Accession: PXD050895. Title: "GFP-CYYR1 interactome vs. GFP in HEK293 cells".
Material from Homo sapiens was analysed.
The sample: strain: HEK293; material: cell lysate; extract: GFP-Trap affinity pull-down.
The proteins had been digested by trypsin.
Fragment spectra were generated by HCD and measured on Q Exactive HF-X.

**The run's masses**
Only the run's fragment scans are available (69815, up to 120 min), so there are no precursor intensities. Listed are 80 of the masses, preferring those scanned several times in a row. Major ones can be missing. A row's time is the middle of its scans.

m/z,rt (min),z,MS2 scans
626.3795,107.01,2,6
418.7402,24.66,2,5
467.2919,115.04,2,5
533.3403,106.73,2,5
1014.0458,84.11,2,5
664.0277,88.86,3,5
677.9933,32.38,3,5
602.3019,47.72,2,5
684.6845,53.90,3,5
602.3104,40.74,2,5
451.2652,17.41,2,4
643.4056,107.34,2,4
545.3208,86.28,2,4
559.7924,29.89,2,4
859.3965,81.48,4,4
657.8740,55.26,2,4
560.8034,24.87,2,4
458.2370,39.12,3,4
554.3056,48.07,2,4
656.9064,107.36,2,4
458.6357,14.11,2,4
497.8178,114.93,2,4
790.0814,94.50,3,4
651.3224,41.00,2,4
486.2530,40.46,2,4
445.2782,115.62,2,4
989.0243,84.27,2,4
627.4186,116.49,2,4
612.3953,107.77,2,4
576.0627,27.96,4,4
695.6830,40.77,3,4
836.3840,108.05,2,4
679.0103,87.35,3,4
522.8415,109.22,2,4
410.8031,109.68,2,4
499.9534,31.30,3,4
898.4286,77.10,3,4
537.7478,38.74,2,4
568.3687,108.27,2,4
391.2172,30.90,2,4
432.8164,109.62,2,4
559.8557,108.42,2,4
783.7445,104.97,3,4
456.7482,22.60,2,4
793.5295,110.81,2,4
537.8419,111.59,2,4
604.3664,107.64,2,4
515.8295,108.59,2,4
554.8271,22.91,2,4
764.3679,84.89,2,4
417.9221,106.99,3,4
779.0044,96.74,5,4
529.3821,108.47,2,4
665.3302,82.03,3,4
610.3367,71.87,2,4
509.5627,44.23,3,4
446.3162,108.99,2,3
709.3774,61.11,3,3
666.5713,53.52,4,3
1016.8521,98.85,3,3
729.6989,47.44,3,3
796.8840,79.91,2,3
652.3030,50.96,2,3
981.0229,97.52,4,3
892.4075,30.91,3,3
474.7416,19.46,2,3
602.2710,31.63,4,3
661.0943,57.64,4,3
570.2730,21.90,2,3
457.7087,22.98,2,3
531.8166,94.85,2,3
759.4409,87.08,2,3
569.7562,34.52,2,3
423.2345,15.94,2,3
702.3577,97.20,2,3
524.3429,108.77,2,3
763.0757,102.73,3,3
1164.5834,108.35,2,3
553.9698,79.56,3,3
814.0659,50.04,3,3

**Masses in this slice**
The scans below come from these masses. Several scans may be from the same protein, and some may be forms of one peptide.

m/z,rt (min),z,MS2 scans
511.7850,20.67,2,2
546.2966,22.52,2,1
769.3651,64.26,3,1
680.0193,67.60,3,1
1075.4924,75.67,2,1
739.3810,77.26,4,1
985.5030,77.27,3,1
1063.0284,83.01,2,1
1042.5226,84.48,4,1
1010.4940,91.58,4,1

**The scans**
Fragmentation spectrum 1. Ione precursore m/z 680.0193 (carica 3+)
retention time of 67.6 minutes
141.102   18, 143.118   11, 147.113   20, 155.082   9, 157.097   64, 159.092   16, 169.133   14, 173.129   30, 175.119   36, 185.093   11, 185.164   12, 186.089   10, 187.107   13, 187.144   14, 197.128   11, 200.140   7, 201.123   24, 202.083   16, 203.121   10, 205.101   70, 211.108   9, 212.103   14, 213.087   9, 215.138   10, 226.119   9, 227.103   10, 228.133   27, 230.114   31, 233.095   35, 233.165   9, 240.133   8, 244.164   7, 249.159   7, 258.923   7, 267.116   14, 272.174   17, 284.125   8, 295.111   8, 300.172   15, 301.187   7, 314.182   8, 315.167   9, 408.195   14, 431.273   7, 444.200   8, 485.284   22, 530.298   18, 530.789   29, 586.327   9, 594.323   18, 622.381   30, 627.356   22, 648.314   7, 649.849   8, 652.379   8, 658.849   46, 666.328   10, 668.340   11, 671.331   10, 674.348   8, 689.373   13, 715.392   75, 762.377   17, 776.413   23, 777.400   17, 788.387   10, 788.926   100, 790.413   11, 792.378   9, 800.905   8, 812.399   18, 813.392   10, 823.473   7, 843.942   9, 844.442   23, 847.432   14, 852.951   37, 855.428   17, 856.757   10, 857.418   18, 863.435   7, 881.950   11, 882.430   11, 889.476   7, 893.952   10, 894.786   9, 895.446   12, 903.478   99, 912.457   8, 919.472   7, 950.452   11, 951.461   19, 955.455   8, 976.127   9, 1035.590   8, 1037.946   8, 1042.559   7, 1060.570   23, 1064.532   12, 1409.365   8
Marked peaks: 175.12: y1 +R, 530.30: y10^2+, 594.32: y11^2+ +Q, 658.85: y12^2+ +E, 715.39: y13^2+ +L, 788.93: y14^2+ +F, 852.95: y15^2+ +Q, 903.48: y16^2+ +T, 233.10: b2 +TM, 1042.56: y10-NH3, 649.85: y12-H2O^2+, 843.94: y15-H2O^2+, 844.44: y15-NH3^2+, 205.10: a2
Top hit: TMTQFLEQGEATLSVARR
Probability: 0.90
From: Oxaloacetate tautomerase FAHD2A, mitochondrial (FAHD2A, Q96GK7) (or a close relative)

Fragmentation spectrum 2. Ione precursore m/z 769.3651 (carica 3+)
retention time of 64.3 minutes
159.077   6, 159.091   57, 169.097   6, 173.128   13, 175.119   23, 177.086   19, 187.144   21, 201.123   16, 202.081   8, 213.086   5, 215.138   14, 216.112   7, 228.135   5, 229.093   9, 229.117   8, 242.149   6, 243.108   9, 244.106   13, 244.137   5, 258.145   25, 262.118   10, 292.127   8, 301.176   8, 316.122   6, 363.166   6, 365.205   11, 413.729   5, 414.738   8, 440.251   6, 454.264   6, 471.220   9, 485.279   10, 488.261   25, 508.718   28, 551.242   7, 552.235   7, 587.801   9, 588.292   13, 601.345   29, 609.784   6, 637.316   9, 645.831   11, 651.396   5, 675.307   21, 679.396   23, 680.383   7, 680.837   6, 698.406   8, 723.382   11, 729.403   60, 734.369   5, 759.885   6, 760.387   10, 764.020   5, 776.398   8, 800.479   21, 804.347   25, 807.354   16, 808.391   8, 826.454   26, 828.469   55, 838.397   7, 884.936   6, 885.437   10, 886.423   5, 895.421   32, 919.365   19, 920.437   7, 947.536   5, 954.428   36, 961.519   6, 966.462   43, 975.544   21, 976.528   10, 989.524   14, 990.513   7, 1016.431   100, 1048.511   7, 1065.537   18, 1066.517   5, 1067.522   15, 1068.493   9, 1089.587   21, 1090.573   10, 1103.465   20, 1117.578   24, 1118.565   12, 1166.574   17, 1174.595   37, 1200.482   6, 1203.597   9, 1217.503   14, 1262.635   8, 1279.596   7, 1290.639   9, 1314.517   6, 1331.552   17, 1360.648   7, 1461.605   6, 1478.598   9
Marked peaks: 175.12: y1 +R, 675.31: y5, 804.35: y6 +E, 919.37: y7 +D, 1016.43: y8 +P, 508.72: y8^2+, 1103.47: y9 +S, 552.24: y9^2+, 1217.50: y10 +N, 1331.55: y11 +N, 1478.60: y12 +F, 244.14: b2 +RS, 488.26: b4 +PF, 601.35: b5 +L, 301.18: b5^2+, 729.40: b6 +Q, 365.21: b6^2+, 828.47: b7 +V, 414.74: b7^2+, 975.54: b8 +F, 1089.59: b9 +N, 645.83: b11^2+ +NS, 1200.48: y10-NH3, 1314.52: y11-NH3, 1461.61: y12-NH3, 637.32: b11-NH3^2+, 800.48: a7, 316.12: internal-NNS
Top hit: RSPFLQVFNNSPDESSYYR
Probability: 0.99
From: Protein transport protein Sec23B (SEC23B, Q15437)

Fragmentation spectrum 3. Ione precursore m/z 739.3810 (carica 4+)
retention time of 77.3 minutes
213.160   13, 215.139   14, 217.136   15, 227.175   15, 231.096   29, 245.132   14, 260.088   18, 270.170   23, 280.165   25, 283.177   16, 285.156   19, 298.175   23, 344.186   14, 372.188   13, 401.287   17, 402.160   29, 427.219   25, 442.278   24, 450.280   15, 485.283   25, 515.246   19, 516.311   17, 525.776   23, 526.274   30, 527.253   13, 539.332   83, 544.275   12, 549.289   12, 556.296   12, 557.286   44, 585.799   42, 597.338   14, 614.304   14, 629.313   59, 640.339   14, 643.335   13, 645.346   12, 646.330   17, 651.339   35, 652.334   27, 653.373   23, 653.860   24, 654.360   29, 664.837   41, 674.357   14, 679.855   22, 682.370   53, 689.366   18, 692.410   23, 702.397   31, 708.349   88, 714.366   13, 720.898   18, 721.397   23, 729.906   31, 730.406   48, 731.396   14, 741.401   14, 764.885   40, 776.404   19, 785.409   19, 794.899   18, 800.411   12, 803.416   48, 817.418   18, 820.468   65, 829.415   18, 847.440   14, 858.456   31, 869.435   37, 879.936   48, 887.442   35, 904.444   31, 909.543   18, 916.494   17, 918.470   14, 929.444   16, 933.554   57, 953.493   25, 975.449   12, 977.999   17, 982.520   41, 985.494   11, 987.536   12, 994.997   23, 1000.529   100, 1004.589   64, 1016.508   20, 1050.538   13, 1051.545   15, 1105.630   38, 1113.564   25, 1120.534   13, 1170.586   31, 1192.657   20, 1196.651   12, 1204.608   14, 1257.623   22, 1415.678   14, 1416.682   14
Marked peaks: 401.29: y3 +LLR, 516.31: y4 +D, 653.37: y5 +H, 869.44: y7 +ES, 1016.51: y8 +F, 1113.56: y9 +P, 1170.59: y10 +G, 585.80: y10^2+, 1257.62: y11 +S, 629.31: y11^2+, 664.84: y12^2+ +A, 1415.68: y13 +S, 708.35: y13^2+, 764.89: y14^2+ +L, 829.42: y15^2+ +E, 879.94: y16^2+ +T, 978.00: y18^2+ +PV, 652.33: y18^3+, 557.29: b6, 800.41: b8 +KD, 887.44: b9 +S, 1000.53: b10 +I, 549.29: b11^2+ +P, 1196.65: b12 +V, 982.52: b10-H2O, 640.34: b13-H2O^2+, 280.17: internal-SIP-H2O, 298.18: internal-SIP, 427.22: internal-PVTE, 1416.68: y13 isotope
Top hit: GLGSELKDSIPVTELSASGPFESHDLLR
Probability: 0.99
From: Proteasome maturation protein (POMP, Q9Y244)
Likely also present: SGDAAIVDM(ox)VPGKPMCVESFSDYPPLGR, 4+, precursor 739.35. Ions: 260.09: b3, 402.16: b5, 442.28: y4, 515.25: b6, 539.33: y5, 817.42: y7, 904.44: y8, 975.45: b10

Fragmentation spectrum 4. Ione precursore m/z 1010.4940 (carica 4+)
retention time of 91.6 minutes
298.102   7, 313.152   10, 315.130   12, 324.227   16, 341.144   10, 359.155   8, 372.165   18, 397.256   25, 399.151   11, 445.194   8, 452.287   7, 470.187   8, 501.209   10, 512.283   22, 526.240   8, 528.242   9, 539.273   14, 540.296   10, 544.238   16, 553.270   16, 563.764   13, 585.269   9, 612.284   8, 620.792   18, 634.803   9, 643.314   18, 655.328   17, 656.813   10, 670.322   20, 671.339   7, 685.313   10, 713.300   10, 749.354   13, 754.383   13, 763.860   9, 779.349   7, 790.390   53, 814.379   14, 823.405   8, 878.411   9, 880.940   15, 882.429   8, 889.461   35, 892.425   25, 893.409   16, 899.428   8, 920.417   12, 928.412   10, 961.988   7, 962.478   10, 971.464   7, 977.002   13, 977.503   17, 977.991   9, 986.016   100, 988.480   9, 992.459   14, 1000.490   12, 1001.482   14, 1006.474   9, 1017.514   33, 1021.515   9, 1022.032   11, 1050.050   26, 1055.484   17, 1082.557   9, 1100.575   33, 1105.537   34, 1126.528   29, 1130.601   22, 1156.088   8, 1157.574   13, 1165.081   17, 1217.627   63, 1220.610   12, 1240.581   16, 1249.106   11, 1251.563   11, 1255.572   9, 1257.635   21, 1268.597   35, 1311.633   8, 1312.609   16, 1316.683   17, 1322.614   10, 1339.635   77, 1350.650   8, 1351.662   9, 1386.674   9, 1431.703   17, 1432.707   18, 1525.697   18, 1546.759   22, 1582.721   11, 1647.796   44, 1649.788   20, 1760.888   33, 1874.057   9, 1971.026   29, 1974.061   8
Marked peaks: 397.26: y3 +HLK, 512.28: y4 +D, 643.31: y5 +M, 790.39: y6 +F, 889.46: y7 +V, 1017.51: y8 +Q, 1130.60: y9 +L, 1217.63: y10 +S, 1316.68: y11 +V, 1431.70: y12 +D, 1546.76: y13 +D, 1647.80: y14 +T, 1760.89: y15 +L, 880.94: y15^2+, 1971.03: y17 +PI, 986.02: y17^2+, 1021.52: y18^2+ +A, 1050.05: y19^2+ +G, 1100.58: y20^2+ +T, 1165.08: y21^2+ +E, 1257.64: y23^2+ +GQ, 1350.65: y24^2+ +W, 878.41: b8, 992.46: b9 +N, 1105.54: b10 +L, 553.27: b10^2+, 1268.60: b11 +Y, 634.80: b11^2+, 1339.64: b12 +A, 670.32: b12^2+, 1525.70: b13 +W, 1582.72: b14 +G, 920.42: b16^2+ +QE, 1000.49: y8-NH3, 977.00: y17-H2O^2+, 977.50: y17-NH3^2+, 1156.09: y21-H2O^2+, 1220.61: y22-NH3^2+, 1249.11: y23-NH3^2+, 1251.56: b11-NH3, 1322.61: b12-NH3, 1311.63: a12, 313.15: internal-PSQ, 315.13: internal-GQE, 324.23: internal-PIL, 341.14: internal-QET-H2O, 359.16: internal-QET, 372.17: internal-WGQ, 445.19: internal-LTDD, 501.21: internal-WGQE, 655.33: internal-PILTDD, 1432.71: y12 isotope
Top hit: VNPSQTHNNLYAWGQETGAPILTDDVSLQVFMDHLK
Probability: 0.99
From: Protein transport protein Sec23B (SEC23B, Q15437)

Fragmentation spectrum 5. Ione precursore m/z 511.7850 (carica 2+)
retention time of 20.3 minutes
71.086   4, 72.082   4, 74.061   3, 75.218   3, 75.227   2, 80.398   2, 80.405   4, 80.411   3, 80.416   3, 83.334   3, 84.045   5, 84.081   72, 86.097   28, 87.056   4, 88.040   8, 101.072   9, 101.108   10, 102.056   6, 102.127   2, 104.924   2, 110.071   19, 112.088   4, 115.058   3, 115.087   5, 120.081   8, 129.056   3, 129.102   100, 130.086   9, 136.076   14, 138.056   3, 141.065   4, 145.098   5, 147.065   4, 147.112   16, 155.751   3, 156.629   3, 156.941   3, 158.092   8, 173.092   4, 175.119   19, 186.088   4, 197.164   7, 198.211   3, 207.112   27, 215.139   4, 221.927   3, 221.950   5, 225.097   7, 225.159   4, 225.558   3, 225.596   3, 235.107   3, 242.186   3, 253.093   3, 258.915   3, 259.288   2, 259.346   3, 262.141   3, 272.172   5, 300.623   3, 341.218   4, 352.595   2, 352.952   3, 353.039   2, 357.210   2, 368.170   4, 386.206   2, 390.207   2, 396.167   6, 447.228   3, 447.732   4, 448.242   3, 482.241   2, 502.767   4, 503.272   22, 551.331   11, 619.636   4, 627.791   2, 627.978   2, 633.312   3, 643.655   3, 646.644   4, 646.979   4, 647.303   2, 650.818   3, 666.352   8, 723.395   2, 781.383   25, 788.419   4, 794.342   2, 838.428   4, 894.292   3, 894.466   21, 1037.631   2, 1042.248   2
Marked peaks: 175.12: y1 +R, 551.33: y4 +TKF, 666.35: y5 +D, 781.38: y6 +D, 894.47: y7 +L, 447.73: y7^2+, 242.19: b2 +KL, 357.21: b3 +D, 158.09: y1-NH3, 225.16: b2-NH3, 101.11: a1, 503.27: parent-NH3^2+, 74.06: imm. T, 84.08: imm. K-NH3, 86.10: imm. L/I, 88.04: imm. D, 112.09: imm. R-NH3, 120.08: imm. F
Top hit: KLDDTKFR
Probability: 0.98
From: Serine/arginine-rich splicing factor 9 (SRSF9, Q13242)

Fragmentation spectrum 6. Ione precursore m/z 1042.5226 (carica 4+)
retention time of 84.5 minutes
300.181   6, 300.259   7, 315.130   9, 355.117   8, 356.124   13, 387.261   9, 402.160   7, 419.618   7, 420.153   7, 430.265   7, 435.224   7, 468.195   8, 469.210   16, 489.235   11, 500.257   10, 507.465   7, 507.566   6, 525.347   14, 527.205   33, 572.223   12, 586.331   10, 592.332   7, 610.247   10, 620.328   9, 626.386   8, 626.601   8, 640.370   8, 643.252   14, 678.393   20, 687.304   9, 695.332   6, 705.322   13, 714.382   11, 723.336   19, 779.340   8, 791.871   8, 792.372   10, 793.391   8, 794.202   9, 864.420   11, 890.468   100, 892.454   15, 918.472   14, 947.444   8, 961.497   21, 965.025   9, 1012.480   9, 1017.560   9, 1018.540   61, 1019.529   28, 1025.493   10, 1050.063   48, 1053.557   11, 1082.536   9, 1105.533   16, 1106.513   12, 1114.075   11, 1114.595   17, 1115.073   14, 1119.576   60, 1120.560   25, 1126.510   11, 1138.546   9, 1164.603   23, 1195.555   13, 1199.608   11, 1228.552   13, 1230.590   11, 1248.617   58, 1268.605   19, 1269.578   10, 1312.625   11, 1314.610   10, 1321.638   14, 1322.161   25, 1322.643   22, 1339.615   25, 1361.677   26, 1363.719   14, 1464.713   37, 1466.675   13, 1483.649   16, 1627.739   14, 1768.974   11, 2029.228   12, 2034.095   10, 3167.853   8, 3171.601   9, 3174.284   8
Compared with scan 4, the neutral mass is about 128.11 Da heavier. Recurring here: that scan's b10, b11 and b12. Shifted by that mass, divided by the ion's charge: scan 4's y7 to 1017.56 (y8 here), y17^2+ to 1050.06 (y18^2+ here).
Marked peaks: 525.35: y4, 640.37: y5 +D, 918.47: y7 +FM, 1017.56: y8 +V, 1050.06: y18^2+, 1114.08: y20^2+ +GA, 1164.60: y21^2+ +T, 1105.53: b10, 1268.61: b11 +Y, 1339.62: b12 +A, 791.87: b14^2+ +WG, 714.38: y12-NH3^2+, 1321.64: b12-H2O, 792.37: b14^2+ isotope, 1322.64: b12-H2O isotope
Top hit: VNPSQTHNNLYAWGQETGAPILTDDVSLQVFMDHLKK
Probability: 0.90
From: Protein transport protein Sec23B (SEC23B, Q15437)

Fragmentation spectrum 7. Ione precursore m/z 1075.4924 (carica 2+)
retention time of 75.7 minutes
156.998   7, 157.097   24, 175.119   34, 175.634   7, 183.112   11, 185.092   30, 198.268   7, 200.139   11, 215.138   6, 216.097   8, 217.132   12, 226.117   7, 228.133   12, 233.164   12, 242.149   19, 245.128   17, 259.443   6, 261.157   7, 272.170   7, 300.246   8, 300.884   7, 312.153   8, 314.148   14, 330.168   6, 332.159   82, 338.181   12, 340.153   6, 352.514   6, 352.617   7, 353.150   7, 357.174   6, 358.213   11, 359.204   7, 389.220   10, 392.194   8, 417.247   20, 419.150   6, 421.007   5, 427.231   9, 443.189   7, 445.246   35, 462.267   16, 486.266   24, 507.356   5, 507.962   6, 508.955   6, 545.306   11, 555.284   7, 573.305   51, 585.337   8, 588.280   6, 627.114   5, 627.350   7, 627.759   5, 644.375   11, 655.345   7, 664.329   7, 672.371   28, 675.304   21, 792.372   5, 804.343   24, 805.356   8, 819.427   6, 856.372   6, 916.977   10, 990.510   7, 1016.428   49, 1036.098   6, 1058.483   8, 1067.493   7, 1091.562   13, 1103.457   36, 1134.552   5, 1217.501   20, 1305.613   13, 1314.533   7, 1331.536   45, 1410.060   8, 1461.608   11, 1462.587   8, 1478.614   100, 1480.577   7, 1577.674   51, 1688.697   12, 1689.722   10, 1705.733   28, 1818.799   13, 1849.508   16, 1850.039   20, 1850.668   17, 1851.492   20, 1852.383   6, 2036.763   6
Against scan 2, this peptide measures about 156.10 Da lighter. Shared peaks include that scan's y1, y5, y6, y8, y9, y10, y11 and y12. Moved by the same mass: scan 2's b4 to 332.16 (b3 here), b5 to 445.25 (b4 here), b6 to 573.31 (b5 here), b7 to 672.37 (b6 here), b8 to 819.43 (b7 here).
Marked peaks: 175.12: y1 +R, 338.18: y2 +Y, 588.28: y4 +SY, 675.30: y5 +S, 804.34: y6 +E, 1016.43: y8 +PD, 1103.46: y9 +S, 1217.50: y10 +N, 1331.54: y11 +N, 1478.61: y12 +F, 1577.67: y13 +V, 1705.73: y14 +Q, 1818.80: y15 +L, 185.09: b2 +SP, 332.16: b3 +F, 445.25: b4 +L, 573.31: b5 +Q, 672.37: b6 +V, 819.43: b7 +F, 1134.55: b10 +NNS, 1314.53: y11-NH3, 1461.61: y12-NH3, 1688.70: y14-NH3, 314.15: b3-H2O, 427.23: b4-H2O, 555.28: b5-H2O, 655.35: b6-NH3, 157.10: a2, 417.25: a4, 545.31: a5, 644.38: a6, 200.14: internal-QV-CO, 217.13: internal-PF-CO, 228.13: internal-QV, 233.16: internal-FL-CO, 242.15: internal-LQ, 245.13: internal-PF, 261.16: internal-FL, 358.21: internal-PFL, 486.27: internal-PFLQ, 585.34: internal-PFLQV
Top hit: SPFLQVFNNSPDESSYYR
Probability: 0.99
From: Protein transport protein Sec23B (SEC23B, Q15437)

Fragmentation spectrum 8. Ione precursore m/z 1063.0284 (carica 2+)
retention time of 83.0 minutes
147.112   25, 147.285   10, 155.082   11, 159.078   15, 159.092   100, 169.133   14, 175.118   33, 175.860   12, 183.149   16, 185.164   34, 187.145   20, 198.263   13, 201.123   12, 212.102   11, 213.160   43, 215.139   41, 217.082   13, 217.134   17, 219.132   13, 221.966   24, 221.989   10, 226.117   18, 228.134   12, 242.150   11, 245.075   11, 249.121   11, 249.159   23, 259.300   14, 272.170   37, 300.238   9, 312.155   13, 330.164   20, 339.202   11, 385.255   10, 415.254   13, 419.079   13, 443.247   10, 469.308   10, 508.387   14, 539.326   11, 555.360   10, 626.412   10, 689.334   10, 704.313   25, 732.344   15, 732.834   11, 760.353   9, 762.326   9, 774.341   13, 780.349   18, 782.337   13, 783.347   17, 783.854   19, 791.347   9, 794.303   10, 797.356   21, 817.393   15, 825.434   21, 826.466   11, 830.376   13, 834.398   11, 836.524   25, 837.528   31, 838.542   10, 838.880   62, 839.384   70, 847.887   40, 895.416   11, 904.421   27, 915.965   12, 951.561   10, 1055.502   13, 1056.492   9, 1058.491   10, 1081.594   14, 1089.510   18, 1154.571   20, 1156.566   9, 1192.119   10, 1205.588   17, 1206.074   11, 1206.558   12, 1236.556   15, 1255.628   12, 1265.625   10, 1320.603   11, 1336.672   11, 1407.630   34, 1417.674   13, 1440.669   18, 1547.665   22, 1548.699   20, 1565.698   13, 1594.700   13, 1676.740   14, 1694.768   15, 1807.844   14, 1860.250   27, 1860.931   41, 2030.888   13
Marked peaks: 219.13: y2 +LS, 215.14: b2 +LT, 330.16: b3 +D, 443.25: b4 +I, 1205.59: b10, 1407.63: b12 +SD, 704.31: b12^2+, 797.36: b13^2+ +W, 1694.77: b14 +T, 847.89: b14^2+, 1807.84: b15 +I, 904.42: b15^2+, 201.12: y2-H2O, 312.16: b3-H2O, 1676.74: b14-H2O, 838.88: b14-H2O^2+, 895.42: b15-H2O^2+, 187.15: a2, 415.25: a4, 159.09: imm. W, 839.38: b14-H2O^2+ isotope
Top hit: LTDIQYGREESDWTIVLS
Probability: 0.98
From: Branched-chain-amino-acid aminotransferase, cytosolic (BCAT1, P54687)

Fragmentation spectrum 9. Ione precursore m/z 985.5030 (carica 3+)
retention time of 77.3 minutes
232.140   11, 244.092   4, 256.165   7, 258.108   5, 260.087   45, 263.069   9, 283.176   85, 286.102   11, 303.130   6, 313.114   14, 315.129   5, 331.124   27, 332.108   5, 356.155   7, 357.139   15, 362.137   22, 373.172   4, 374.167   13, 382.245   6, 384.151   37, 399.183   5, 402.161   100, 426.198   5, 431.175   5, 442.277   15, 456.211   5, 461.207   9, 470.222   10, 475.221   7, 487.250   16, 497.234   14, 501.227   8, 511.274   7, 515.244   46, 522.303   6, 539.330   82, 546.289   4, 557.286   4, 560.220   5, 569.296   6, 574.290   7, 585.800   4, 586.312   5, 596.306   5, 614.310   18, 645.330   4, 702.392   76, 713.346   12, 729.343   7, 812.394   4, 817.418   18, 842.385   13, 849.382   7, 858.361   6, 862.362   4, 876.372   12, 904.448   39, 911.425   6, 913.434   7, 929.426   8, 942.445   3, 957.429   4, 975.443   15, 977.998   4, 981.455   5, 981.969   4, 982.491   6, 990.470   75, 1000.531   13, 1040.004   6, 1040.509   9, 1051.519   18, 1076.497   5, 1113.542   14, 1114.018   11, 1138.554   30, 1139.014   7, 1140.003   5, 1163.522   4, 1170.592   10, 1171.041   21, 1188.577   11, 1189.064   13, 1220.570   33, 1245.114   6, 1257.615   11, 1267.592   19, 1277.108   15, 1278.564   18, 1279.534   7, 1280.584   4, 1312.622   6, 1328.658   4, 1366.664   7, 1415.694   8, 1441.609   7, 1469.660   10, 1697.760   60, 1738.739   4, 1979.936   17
The same neutral mass as scan 3, in a different charge state and at about the same time. The peaks in common include that scan's b10, y10, y10^2+, y11, y13 and y18^2+.
Marked peaks: 1170.59: y10, 585.80: y10^2+, 1257.62: y11 +S, 1328.66: y12 +A, 1415.69: y13 +S, 978.00: y18^2+, 1000.53: b10, 426.20: b5-H2O
Top hit: GLGSELKDSIPVTELSASGPFESHDLLR
Probability: 0.60
From: Proteasome maturation protein (POMP, Q9Y244), if the peptide is right
Likely also present: SGDAAIVDM(ox)VPGKPMCVESFSDYPPLGR, 3+, precursor 985.46. Ions: 232.14: y2, 260.09: b3, 331.12: b4, 402.16: b5, 442.28: y4, 515.24: b6, 539.33: y5, 702.39: y6, 729.34: b8, 817.42: y7, 876.37: b9, 904.45: y8, 975.44: b10, 1051.52: y9, 1138.55: y10, 1267.59: y11, 1366.66: y12, 1697.76: y15, 1979.94: y18

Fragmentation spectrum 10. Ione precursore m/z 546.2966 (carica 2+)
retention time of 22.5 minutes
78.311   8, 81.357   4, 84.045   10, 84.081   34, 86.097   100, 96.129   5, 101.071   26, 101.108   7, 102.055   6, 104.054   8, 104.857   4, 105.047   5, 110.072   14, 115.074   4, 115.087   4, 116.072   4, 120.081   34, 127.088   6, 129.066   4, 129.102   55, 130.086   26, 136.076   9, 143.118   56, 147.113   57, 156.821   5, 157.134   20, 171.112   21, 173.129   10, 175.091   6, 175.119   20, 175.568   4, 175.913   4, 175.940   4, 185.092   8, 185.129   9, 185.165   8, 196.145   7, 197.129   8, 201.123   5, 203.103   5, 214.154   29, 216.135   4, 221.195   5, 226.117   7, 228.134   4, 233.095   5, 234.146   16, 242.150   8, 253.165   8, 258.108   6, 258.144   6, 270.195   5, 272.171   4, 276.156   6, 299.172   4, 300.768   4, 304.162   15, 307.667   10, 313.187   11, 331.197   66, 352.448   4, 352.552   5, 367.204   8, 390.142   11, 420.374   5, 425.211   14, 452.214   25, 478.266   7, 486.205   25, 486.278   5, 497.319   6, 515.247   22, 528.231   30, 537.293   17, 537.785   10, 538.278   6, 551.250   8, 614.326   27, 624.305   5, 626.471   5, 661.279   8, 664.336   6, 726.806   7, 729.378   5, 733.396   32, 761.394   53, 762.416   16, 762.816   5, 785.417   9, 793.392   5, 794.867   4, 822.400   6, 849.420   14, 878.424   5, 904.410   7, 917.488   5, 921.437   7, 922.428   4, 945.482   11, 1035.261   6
Marked peaks: 147.11: y1 +K, 234.15: y2 +S, 331.20: y3 +P, 478.27: y4 +F, 822.40: y7 +SEQ, 270.20: b2 +LR, 614.33: b5 +SEQ, 307.67: b5^2+, 761.39: b6 +F, 945.48: b8 +PS, 129.10: y1-H2O, 130.09: y1-NH3, 216.14: y2-H2O, 313.19: y3-H2O, 253.17: b2-NH3, 733.40: a6, 917.49: a8, 537.29: parent-H2O^2+, 537.79: parent-NH3^2+, 84.05: imm. E-H2O, 84.08: imm. K-NH3, 86.10: imm. L/I, 101.07: imm. Q, 101.11: imm. K, 102.06: imm. E, 120.08: imm. F
Top hit: LRSEQFPSK
Probability: 0.99
From: Programmed cell death protein 2 (PDCD2, Q16342)

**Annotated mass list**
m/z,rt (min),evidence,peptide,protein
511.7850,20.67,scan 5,KLDDTKFR,SRSF9
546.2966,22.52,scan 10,LRSEQFPSK,PDCD2
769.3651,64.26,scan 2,RSPFLQVFNNSPDESSYYR,SEC23B
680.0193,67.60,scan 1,TMTQFLEQGEATLSVARR,FAHD2A (or a close relative)
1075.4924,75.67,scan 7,SPFLQVFNNSPDESSYYR,SEC23B
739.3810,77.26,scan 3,GLGSELKDSIPVTELSASGPFESHDLLR,POMP
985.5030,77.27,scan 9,GLGSELKDSIPVTELSASGPFESHDLLR (uncertain),"POMP, if the peptide is right"
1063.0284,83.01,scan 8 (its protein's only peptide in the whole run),LTDIQYGREESDWTIVLS,BCAT1 (rests on one peptide)
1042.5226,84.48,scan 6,VNPSQTHNNLYAWGQETGAPILTDDVSLQVFMDHLKK,SEC23B
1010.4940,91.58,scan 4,VNPSQTHNNLYAWGQETGAPILTDDVSLQVFMDHLK,SEC23B

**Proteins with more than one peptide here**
- Scans 2, 4, 6 and 7: 4 peptides of Protein transport protein Sec23B (SEC23B, Q15437). These scans cover residues 588-606 and 724-760 of its 767 residues.